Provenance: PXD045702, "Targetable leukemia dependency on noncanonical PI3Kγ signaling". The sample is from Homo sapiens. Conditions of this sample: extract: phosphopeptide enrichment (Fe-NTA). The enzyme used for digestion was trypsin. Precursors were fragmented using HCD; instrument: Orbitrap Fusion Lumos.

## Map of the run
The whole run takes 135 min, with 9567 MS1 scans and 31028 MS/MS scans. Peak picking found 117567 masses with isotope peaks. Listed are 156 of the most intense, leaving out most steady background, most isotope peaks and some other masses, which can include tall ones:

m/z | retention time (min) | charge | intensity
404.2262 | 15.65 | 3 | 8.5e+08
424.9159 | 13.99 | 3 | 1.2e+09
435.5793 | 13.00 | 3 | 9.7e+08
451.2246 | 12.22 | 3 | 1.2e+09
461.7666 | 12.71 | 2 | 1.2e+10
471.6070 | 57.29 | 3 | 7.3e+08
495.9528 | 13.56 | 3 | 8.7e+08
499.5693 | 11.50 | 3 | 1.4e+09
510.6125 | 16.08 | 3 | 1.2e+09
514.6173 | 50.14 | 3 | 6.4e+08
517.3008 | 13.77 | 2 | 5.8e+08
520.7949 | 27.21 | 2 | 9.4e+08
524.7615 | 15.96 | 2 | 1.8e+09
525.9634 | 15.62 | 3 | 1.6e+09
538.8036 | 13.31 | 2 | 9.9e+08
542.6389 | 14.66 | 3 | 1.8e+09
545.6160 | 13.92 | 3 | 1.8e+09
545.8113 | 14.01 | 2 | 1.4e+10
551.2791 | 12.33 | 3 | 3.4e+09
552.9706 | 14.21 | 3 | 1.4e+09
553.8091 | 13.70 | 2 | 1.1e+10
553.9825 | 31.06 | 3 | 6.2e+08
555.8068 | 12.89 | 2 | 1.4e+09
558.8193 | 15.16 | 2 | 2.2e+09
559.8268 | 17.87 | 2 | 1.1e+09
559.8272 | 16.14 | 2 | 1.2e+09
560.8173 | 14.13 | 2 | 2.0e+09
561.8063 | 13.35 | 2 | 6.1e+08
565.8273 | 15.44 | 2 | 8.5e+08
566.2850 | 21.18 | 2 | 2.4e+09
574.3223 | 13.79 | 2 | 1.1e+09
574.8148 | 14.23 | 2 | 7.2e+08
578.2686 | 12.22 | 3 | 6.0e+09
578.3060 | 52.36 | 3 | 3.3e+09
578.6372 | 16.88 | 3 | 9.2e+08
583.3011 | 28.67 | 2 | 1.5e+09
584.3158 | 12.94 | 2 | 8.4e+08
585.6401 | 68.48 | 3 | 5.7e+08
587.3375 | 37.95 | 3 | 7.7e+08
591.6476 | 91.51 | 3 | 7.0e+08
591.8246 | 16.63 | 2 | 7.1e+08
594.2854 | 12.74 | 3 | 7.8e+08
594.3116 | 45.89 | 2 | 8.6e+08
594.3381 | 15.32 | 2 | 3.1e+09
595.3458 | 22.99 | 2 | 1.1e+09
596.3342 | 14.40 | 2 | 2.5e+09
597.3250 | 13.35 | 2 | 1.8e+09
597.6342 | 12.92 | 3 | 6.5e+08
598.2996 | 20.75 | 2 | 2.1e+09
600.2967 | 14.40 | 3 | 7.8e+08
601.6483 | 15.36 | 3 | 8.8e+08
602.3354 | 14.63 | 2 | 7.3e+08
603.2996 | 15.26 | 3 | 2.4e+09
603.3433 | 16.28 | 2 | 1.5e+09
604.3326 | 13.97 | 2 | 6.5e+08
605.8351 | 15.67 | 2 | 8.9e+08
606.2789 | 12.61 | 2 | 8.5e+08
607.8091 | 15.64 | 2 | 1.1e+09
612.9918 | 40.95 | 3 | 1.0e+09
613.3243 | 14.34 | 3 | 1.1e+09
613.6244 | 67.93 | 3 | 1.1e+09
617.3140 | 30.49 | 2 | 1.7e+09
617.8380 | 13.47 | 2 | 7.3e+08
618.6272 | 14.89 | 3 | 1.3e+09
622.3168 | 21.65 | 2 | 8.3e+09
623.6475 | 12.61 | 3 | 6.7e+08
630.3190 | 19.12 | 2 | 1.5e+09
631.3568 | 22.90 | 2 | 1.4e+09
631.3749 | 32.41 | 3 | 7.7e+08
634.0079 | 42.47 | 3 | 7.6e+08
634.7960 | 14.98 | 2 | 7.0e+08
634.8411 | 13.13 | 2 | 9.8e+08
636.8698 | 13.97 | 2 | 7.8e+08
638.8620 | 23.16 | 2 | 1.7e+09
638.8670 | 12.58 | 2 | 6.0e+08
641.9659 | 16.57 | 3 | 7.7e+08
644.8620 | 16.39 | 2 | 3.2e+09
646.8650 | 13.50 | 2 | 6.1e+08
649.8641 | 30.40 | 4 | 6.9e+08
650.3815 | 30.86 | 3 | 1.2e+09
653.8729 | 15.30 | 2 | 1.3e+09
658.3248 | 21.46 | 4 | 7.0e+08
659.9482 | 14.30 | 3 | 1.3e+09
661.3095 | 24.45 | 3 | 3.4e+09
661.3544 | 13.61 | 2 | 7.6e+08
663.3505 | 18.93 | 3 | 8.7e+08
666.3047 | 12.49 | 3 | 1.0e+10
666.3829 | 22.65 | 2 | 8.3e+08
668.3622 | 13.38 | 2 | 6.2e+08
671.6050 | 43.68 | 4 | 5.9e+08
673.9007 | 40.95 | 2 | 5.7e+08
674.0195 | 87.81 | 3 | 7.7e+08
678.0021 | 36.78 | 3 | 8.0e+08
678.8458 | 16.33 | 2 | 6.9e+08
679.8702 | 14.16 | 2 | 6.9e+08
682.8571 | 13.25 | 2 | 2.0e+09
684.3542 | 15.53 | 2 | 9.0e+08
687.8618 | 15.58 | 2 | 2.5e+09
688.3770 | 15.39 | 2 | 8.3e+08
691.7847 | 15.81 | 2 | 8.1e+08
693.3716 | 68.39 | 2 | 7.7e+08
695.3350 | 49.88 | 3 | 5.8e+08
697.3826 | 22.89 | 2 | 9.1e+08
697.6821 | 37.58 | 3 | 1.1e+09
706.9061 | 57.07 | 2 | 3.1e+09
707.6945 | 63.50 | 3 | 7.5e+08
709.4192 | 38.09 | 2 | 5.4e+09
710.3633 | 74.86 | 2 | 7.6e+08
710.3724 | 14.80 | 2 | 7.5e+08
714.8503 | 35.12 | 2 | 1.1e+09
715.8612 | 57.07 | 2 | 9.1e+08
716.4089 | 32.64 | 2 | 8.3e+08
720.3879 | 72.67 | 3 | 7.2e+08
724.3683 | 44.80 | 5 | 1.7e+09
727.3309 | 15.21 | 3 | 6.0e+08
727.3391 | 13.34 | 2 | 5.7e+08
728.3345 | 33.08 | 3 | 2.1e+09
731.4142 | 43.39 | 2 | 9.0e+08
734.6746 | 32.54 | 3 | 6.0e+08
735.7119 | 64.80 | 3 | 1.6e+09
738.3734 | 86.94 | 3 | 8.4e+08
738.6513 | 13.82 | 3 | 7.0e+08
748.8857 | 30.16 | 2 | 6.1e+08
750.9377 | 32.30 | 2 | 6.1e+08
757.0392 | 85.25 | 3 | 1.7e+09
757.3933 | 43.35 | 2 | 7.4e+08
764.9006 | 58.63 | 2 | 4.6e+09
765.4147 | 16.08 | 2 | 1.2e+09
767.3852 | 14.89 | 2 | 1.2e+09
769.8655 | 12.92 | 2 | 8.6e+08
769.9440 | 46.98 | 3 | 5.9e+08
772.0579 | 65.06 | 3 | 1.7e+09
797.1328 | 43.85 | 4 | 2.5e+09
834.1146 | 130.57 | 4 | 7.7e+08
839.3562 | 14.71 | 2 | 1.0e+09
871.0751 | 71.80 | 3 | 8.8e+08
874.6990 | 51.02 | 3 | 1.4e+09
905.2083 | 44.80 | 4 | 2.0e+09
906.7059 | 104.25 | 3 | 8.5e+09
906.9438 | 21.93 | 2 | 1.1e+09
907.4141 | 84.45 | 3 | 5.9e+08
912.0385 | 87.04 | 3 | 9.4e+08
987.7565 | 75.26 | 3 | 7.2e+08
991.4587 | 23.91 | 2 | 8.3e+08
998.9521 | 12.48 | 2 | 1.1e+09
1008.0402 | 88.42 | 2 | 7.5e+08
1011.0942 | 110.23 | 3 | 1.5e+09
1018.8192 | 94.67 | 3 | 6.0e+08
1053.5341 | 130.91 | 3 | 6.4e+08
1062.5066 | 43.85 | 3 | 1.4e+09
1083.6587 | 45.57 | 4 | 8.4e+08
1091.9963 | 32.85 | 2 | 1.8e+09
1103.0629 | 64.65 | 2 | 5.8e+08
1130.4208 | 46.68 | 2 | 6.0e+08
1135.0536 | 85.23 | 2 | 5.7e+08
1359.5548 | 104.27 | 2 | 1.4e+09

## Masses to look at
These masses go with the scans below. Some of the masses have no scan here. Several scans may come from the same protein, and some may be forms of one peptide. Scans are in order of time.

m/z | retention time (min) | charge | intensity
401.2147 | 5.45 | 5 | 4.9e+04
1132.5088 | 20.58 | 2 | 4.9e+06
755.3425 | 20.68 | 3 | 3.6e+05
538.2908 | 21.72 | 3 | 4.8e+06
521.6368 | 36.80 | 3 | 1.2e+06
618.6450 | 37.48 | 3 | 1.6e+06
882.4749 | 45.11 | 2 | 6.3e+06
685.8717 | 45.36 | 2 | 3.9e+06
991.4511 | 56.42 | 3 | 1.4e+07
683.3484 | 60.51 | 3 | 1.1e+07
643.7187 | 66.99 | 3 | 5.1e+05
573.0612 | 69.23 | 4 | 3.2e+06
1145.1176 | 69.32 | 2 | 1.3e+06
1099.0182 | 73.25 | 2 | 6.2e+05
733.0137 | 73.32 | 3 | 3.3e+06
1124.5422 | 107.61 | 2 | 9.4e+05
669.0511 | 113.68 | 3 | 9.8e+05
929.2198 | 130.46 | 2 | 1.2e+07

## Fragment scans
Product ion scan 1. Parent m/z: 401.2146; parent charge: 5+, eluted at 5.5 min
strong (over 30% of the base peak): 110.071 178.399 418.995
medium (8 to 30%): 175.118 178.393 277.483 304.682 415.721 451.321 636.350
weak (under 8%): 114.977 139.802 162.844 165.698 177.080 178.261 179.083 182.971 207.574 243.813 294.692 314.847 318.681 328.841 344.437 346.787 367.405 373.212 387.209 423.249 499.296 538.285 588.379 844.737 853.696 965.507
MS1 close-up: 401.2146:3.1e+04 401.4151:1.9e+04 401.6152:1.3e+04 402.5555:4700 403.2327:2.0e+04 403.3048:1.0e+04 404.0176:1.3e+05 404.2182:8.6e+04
Assigned peaks: {"y1+": 451.321, "y2+": 588.379, "y2++": 294.692, "y7++": 538.285, "b2+": 499.296, "b3+": 636.350, "b3++": 318.681, "b4++": 387.209, "b5++": 415.721, "b5+++": 277.483, "b7+++": 328.841, "imm. H": 110.071}
Best match: [+304.2071]-HGHHGPGAQC[+57.0215]AHK[+304.2071]
Confidence: secure
Protein: Dolichyl-diphosphooligosaccharide--protein glycosyltransferase subunit STT3B (STT3B, Q8TCJ2)

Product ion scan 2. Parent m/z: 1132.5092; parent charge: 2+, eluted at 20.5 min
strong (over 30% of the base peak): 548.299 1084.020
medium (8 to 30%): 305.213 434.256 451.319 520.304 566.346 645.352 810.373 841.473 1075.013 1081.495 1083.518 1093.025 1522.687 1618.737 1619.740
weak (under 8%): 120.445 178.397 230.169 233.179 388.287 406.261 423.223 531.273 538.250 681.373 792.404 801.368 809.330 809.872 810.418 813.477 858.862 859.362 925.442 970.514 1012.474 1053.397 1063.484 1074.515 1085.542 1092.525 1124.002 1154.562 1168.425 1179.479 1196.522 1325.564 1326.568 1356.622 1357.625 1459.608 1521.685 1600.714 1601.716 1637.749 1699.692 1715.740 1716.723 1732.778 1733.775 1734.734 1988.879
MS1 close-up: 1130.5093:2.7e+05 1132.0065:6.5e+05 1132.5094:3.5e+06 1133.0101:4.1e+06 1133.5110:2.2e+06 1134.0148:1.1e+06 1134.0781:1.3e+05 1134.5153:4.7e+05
Assigned peaks: {"y1+": 451.319, "y2+": 566.346, "y3+": 681.373, "y4+": 810.418, "y5+": 925.442, "y6+": 1012.474, "y7+": 1179.479, "y12+": 1716.723, "y12++": 858.862, "b1+": 434.256, "b2+": 548.299, "b3+": 645.352, "b5+": 841.473, "b6+": 970.514, "b7+": 1085.542, "y4-H2O+": 792.404, "y7-H3PO4+": 1081.495, "y8-H3PO4+": 1196.522, "y9-H3PO4+": 1325.564, "y11-H3PO4+": 1521.685, "y12-H3PO4+": 1618.737, "y12-NH3+": 1699.692, "y12-H3PO4++": 809.872, "y13-H3PO4+": 1732.778, "b2-NH3+": 531.273, "b8-H3PO4+": 1154.562, "b10-H3PO4+": 1356.622, "a1+": 406.261, "a2+": 520.304, "a5+": 813.477, "precursor-H3PO4++": 1083.518, "precursor-NH3++": 1124.002, "int(PPVE)": 423.223, "int(PPVED)": 538.250, "tag ion": 305.213, "y9-H3PO4+ 13C": 1326.568, "b10-H3PO4+ 13C": 1357.625, "y11-H3PO4+ 13C": 1522.687, "y13-H3PO4+ 13C": 1733.775}
Best match: [+304.2071]-ENPPVEDS[+79.9663]SDEDDK[+304.2071]
Confidence: secure
Protein: Dolichyl-diphosphooligosaccharide--protein glycosyltransferase subunit STT3B (STT3B, Q8TCJ2)

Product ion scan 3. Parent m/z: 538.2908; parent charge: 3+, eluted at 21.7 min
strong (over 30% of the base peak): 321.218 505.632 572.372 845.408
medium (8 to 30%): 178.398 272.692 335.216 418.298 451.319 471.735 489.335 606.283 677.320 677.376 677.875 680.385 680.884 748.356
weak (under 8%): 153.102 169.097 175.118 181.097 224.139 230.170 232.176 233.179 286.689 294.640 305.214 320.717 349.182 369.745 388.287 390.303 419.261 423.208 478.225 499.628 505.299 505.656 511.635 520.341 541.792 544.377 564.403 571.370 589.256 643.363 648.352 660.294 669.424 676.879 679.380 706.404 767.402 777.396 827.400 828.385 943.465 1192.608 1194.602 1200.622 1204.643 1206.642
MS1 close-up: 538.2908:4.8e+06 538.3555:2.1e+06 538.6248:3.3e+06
Assigned peaks: none made
Best match: no reliable match

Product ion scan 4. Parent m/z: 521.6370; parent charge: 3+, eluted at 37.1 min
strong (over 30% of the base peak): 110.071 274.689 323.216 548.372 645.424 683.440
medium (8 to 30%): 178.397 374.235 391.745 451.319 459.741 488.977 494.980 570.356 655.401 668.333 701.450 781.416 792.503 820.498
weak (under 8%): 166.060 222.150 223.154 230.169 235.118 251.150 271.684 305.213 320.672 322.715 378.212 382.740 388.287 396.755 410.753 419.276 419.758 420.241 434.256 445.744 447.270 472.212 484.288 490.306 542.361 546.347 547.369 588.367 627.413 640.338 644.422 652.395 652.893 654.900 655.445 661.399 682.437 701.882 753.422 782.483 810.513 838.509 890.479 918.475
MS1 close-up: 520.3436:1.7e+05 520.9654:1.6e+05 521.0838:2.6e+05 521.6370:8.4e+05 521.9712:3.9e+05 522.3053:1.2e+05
Assigned peaks: {"y1+": 451.319, "y2+": 548.372, "y2++": 274.689, "y3+": 645.424, "y3++": 323.216, "y4+": 782.483, "y4++": 391.745, "y7++": 546.347, "b1+": 472.212, "b3+": 668.333, "b4+": 781.416, "b5+": 918.475, "b5++": 459.741, "y3-H2O+": 627.413, "b3-H3PO4+": 570.356, "b4-H3PO4+": 683.440, "b5-H3PO4+": 820.498, "b5-H3PO4++": 410.753, "a3+": 640.338, "a4+": 753.422, "a5+": 890.479, "precursor-H3PO4+++": 488.977, "int(LH-CO)": 223.154, "int(HP)": 235.118, "int(LH)": 251.150, "int(PVLH)": 447.270, "imm. H": 110.071, "tag ion": 305.213}
Best match: [+304.2071]-S[+79.9663]PVLHPPK[+304.2071]
Confidence: secure
Protein: Oxidative stress-responsive serine-rich protein 1 (OSER1, Q9NX31)

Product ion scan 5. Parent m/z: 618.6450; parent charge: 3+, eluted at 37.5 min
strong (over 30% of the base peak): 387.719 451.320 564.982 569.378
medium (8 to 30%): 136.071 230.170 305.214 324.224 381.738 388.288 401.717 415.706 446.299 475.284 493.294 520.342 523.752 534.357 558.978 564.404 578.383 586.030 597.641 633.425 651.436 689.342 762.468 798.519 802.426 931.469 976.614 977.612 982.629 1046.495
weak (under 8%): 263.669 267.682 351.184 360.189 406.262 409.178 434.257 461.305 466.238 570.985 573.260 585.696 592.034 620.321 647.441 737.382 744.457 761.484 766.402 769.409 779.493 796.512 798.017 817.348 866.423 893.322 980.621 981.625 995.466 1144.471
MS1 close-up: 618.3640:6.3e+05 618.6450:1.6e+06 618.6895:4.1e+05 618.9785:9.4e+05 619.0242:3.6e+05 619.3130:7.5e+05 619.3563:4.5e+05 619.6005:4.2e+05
Assigned peaks: {"y1+": 451.320, "y2+": 564.404, "y3+": 651.436, "y4+": 779.493, "b1+": 406.262, "b2+": 573.260, "b4+": 817.348, "y3-H2O+": 633.425, "y4-H2O+": 761.484, "y4-NH3+": 762.468, "y4-NH3++": 381.738, "b2-H3PO4+": 475.284, "tag ion": 305.214}
Best match: [+304.2071]-TS[+79.9663]PM[+15.9949]EEQSLK[+304.2071]
Confidence: secure
Protein: Centrosome-associated protein CEP250 (CEP250, Q9BV73)

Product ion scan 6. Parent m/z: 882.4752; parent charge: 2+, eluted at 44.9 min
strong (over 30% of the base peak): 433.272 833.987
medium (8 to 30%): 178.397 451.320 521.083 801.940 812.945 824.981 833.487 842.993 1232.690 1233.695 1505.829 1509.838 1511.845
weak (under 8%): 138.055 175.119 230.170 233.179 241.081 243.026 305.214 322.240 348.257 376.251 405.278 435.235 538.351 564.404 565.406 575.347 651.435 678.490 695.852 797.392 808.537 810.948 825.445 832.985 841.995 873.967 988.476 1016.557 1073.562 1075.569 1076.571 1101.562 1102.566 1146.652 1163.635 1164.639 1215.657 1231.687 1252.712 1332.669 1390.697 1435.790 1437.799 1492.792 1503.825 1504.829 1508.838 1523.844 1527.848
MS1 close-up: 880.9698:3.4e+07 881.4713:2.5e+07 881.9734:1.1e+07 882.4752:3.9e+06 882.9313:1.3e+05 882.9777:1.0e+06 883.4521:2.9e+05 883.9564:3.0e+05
Assigned peaks: {"y1+": 451.320, "y2+": 538.351, "y3+": 651.435, "precursor-NH3++": 873.967, "tag ion": 305.214}
Best match: [+304.2071]-DEIYC[+57.0215]QISK[+304.2071]
Confidence: outside chance
Alternative assignments: [+304.2071]-AAQ[+0.9840]AGS[+79.9663]LEISK[+304.2071] [outside chance]

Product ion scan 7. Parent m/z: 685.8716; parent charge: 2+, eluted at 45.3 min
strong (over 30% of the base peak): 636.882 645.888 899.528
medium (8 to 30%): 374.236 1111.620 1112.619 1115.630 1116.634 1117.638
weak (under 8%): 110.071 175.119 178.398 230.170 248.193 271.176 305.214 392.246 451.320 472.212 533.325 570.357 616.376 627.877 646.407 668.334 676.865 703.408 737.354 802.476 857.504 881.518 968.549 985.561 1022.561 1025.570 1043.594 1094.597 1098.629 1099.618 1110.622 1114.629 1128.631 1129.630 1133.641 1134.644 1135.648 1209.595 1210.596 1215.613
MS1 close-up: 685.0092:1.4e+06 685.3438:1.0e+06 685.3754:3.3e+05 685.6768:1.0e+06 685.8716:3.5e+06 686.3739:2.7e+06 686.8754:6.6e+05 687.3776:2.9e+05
Assigned peaks: {"y1+": 175.119, "y5+": 616.376, "y6+": 703.408, "y7+": 802.476, "y8+": 899.528, "b1+": 472.212, "b3+": 668.334, "y2-NH3+": 271.176, "y8-H2O+": 881.518, "b3-H3PO4+": 570.357, "b4-H2O+": 737.354, "b6-H3PO4+": 857.504, "b7-H3PO4+": 985.561, "precursor-H3PO4++": 636.882, "precursor-H2O++": 676.865, "tag ion": 305.214}
Best match: [+304.2071]-S[+79.9663]PVSSLQIR
Confidence: secure
Protein: Protein AF-10 (MLLT10, P55197)

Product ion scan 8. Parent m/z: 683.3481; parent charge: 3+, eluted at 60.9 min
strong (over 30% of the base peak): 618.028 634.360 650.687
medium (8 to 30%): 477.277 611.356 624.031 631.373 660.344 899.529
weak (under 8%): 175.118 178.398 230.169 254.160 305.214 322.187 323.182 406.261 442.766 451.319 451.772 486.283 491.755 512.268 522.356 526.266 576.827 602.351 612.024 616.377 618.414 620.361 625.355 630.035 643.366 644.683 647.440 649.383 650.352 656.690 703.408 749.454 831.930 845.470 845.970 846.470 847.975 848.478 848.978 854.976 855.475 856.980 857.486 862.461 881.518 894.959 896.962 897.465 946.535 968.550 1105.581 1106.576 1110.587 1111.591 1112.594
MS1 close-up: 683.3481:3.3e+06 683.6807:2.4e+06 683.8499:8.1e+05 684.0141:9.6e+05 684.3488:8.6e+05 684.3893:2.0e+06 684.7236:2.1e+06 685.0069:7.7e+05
Against scan 7, the neutral mass is about 677.29 Da heavier. The peaks in common include scan 7's y1+, y5+, y6+ and y8+.
Assigned peaks: {"y1+": 175.118, "y5+": 616.377, "y6+": 703.408, "y8+": 899.529, "y11++": 660.344, "b6++": 491.755, "y8-H2O+": 881.518, "y9-H3PO4+": 968.550, "y11-H3PO4++": 611.356, "b4-H3PO4+": 631.373, "b6-H3PO4++": 442.766, "b7-H3PO4++": 526.266, "b13-H3PO4++": 831.930, "precursor-H3PO4+++": 650.687, "tag ion": 305.214}
Best match: [+304.2071]-GSLS[+79.9663]PRS[+79.9663]PVSSLQIR
Confidence: probable
Alternative assignments: [+304.2071]-GS[+79.9663]LSPRS[+79.9663]PVSSLQIR [outside chance]
The doubt is over which residue is modified.
Protein: Protein AF-10 (MLLT10, P55197)

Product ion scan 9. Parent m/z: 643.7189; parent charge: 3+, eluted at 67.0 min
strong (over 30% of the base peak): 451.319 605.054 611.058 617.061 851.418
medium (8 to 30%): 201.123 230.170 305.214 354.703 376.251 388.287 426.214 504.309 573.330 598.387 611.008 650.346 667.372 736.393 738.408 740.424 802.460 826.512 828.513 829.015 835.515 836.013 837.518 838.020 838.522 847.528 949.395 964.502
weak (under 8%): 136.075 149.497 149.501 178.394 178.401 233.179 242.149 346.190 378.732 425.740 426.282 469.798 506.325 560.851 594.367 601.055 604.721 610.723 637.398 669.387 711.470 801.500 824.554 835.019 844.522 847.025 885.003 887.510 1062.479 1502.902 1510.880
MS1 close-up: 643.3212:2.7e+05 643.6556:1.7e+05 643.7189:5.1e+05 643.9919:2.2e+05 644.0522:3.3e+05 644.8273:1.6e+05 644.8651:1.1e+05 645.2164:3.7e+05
Assigned peaks: {"y1+": 451.319, "y2+": 598.387, "y3+": 711.470, "y4+": 824.554, "y7+": 1510.880, "b2++": 426.282, "b3++": 469.798, "b4-H3PO4++": 504.309, "b5-H3PO4++": 560.851, "precursor-H3PO4+++": 611.058, "tag ion": 305.214}
Best match: [+304.2071]-NK[+304.2071]SS[+79.9663]LLFK[+304.2071]
Confidence: probable
Protein: Folliculin-interacting protein 1 (FNIP1, Q8TF40)

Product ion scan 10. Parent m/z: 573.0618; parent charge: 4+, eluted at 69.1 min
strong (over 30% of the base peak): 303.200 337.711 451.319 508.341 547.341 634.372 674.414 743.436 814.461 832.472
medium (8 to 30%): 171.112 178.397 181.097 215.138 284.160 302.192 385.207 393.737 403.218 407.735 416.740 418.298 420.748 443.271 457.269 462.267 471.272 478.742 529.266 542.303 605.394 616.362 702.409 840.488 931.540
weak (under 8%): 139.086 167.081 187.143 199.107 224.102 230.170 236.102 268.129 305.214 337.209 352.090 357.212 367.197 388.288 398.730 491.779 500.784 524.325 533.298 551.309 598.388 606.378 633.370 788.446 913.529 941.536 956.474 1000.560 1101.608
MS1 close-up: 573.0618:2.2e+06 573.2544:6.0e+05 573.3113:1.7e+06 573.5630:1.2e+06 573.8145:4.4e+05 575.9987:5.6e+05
Assigned peaks: {"y1+": 451.319, "y2+": 508.341, "y3+": 605.394, "y3++": 303.200, "y6+": 956.474, "y6++": 478.742, "y7++": 529.266, "b1+": 418.298, "b2+": 547.341, "b3+": 634.372, "b5+": 832.472, "b6+": 931.540, "y4-H3PO4+": 674.414, "y4-H3PO4++": 337.711, "b3-H2O+": 616.362, "b5-H2O+": 814.461, "b6-H2O+": 913.529, "b7-H2O+": 1000.560, "b8-H2O+": 1101.608, "a3+": 606.378, "int(PT-CO)": 171.112, "int(PT-H2O)": 181.097, "int(TL-CO)": 187.143, "int(PT)": 199.107, "int(TL)": 215.138, "int(PSS[+79.9663])": 352.090, "int(SPTV)": 385.207, "int(STLT)": 403.218, "tag ion": 305.214}
Best match: [+304.2071]-LESPTVSTLTPSS[+79.9663]PGK[+304.2071]
Confidence: secure
Protein: Pyrroline-5-carboxylate reductase 2 (PYCR2, Q96C36)

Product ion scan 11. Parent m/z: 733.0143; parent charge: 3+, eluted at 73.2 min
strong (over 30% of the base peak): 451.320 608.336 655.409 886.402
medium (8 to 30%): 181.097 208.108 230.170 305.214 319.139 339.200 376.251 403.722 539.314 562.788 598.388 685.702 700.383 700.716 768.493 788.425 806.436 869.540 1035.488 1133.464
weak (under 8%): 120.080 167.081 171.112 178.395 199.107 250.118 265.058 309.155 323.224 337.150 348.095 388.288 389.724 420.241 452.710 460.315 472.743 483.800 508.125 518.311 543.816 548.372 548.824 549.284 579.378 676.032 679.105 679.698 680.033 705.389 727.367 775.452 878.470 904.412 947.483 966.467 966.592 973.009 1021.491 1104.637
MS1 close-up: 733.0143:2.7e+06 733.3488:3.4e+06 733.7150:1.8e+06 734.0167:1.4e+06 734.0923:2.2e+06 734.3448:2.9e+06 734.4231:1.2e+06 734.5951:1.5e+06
Assigned peaks: {"y1+": 451.320, "y2+": 598.388, "y3+": 655.409, "y4+": 768.493, "y5+": 869.540, "y6+": 966.592, "y6++": 483.800, "b1+": 376.251, "b2+": 539.314, "b5+": 904.412, "y7-H3PO4++": 518.311, "b3-H3PO4+": 608.336, "b4-H3PO4+": 705.389, "b5-H3PO4+": 806.436, "b5-H2O+": 886.402, "b6-H3PO4+": 966.467, "b7-H3PO4+": 1133.464, "int(LG)": 171.112, "int(PT-H2O)": 181.097, "int(PT)": 199.107, "int(S[+79.9663]P)": 265.058, "imm. F": 120.080, "tag ion": 305.214}
Best match: [+304.2071]-AYS[+79.9663]PTC[+57.0215]S[+79.9663]PTLGFK[+304.2071]
Confidence: secure
Protein: Transcription factor Gibbin (AHDC1, Q5TGY3)

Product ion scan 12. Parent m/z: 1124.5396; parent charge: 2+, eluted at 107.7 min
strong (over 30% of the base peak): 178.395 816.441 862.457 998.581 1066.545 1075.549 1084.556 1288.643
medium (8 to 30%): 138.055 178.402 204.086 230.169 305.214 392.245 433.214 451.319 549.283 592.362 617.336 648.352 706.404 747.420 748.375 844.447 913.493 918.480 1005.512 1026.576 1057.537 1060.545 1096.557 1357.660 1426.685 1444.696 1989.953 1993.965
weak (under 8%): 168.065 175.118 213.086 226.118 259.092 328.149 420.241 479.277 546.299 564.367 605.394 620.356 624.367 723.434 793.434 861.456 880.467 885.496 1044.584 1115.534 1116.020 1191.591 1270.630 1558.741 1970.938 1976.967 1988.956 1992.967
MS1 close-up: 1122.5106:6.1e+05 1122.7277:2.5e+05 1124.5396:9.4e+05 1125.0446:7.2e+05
Assigned peaks: {"y1+": 175.118, "y4+": 433.214, "y5+": 546.299, "y6+": 617.336, "y7+": 748.375, "y8+": 861.456, "y9+": 918.480, "y10+": 1005.512, "y11+": 1191.591, "y12+": 1288.643, "b1+": 392.245, "b2+": 479.277, "b3+": 592.362, "b4+": 706.404, "b5+": 793.434, "y12-H2O+": 1270.630, "y13-H3PO4+": 1357.660, "y14-H3PO4+": 1444.696, "y15-H3PO4+": 1558.741, "b6-H3PO4+": 862.457, "a3+": 564.367, "precursor-H3PO4++": 1075.549, "precursor-H2O++": 1115.534, "precursor-NH3++": 1116.020, "tag ion": 305.214}
Best match: [+304.2071]-SSLNSS[+79.9663]PWSGLMALGNSR
Confidence: secure
Protein: Dolichyl-diphosphooligosaccharide--protein glycosyltransferase subunit STT3B (STT3B, Q8TCJ2)

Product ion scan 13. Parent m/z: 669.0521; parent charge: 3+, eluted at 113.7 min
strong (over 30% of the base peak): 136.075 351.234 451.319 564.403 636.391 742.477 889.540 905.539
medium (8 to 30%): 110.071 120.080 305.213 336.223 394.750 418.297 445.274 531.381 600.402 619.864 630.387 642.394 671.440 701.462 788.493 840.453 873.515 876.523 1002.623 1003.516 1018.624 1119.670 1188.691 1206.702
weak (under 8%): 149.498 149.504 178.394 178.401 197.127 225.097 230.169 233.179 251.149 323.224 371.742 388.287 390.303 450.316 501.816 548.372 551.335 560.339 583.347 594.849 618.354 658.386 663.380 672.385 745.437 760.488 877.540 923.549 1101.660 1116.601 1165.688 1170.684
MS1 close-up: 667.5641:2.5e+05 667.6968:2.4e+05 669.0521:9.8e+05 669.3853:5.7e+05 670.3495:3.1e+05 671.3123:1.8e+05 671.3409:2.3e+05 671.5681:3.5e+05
Assigned peaks: {"y1+": 451.319, "y2+": 564.403, "y3+": 701.462, "y3++": 351.234, "y4+": 788.493, "y4++": 394.750, "y5+": 889.540, "y5++": 445.274, "y6+": 1002.623, "y6++": 501.816, "y7+": 1165.688, "y7++": 583.347, "b1+": 418.297, "b2+": 531.381, "b5+": 840.453, "b6+": 1003.516, "b7+": 1116.601, "y11-H3PO4++": 745.437, "b3-H3PO4+": 600.402, "b4-H3PO4+": 671.440, "b5-H3PO4+": 742.477, "b6-H3PO4+": 905.539, "b7-H3PO4+": 1018.624, "b8-H3PO4+": 1119.670, "b9-H3PO4+": 1206.702, "b10-H3PO4++": 672.385, "a1+": 390.303, "precursor-H3PO4+++": 636.391, "precursor-NH3+++": 663.380, "int(SH)": 225.097, "int(HL)": 251.149, "imm. H": 110.071, "imm. Y": 136.075, "tag ion": 305.213}
Best match: [+304.2071]-LLS[+79.9663]AAYITSHLK[+304.2071]
Confidence: secure
Protein: Vascular endothelial zinc finger 1 (VEZF1, Q14119)

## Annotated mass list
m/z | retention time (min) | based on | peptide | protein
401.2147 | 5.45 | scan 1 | [+304.2071]-HGHHGPGAQC[+57.0215]AHK[+304.2071] | STT3B
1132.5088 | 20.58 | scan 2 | [+304.2071]-ENPPVEDS[+79.9663]SDEDDK[+304.2071] | STT3B
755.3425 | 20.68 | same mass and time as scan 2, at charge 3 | [+304.2071]-ENPPVEDS[+79.9663]SDEDDK[+304.2071] | STT3B
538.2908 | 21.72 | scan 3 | no label | -
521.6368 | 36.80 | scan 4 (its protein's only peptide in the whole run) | [+304.2071]-S[+79.9663]PVLHPPK[+304.2071] | OSER1 (rests on one peptide)
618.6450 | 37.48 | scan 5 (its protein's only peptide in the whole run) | [+304.2071]-TS[+79.9663]PM[+15.9949]EEQSLK[+304.2071] | CEP250 (rests on one peptide)
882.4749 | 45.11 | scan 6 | [+304.2071]-DEIYC[+57.0215]QISK[+304.2071] (only a guess) | -
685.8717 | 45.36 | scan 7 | [+304.2071]-S[+79.9663]PVSSLQIR | MLLT10
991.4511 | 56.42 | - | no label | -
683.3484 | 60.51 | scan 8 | [+304.2071]-GSLS[+79.9663]PRS[+79.9663]PVSSLQIR (site uncertain) | MLLT10
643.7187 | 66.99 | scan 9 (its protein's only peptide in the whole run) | [+304.2071]-NK[+304.2071]SS[+79.9663]LLFK[+304.2071] | FNIP1 (rests on one peptide)
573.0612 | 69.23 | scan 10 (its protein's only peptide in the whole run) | [+304.2071]-LESPTVSTLTPSS[+79.9663]PGK[+304.2071] | PYCR2 (rests on one peptide)
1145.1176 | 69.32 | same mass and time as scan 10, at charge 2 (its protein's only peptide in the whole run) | [+304.2071]-LESPTVSTLTPSS[+79.9663]PGK[+304.2071] | PYCR2 (rests on one peptide)
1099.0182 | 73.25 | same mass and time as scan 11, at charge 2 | [+304.2071]-AYS[+79.9663]PTC[+57.0215]S[+79.9663]PTLGFK[+304.2071] | AHDC1
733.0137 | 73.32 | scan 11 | [+304.2071]-AYS[+79.9663]PTC[+57.0215]S[+79.9663]PTLGFK[+304.2071] | AHDC1
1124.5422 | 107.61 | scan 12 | [+304.2071]-SSLNSS[+79.9663]PWSGLMALGNSR | STT3B
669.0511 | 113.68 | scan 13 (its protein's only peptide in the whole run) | [+304.2071]-LLS[+79.9663]AAYITSHLK[+304.2071] | VEZF1 (rests on one peptide)
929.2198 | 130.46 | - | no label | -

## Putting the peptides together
- Scans 1, 2 and 12: 3 peptides of Dolichyl-diphosphooligosaccharide--protein glycosyltransferase subunit STT3B (STT3B, Q8TCJ2). These scans cover residues 13-43 and 491-504 of its 826 residues.
- Scans 7 and 8: 2 peptides of Protein AF-10 (MLLT10, P55197). These scans cover residues 683-697 of its 1068 residues.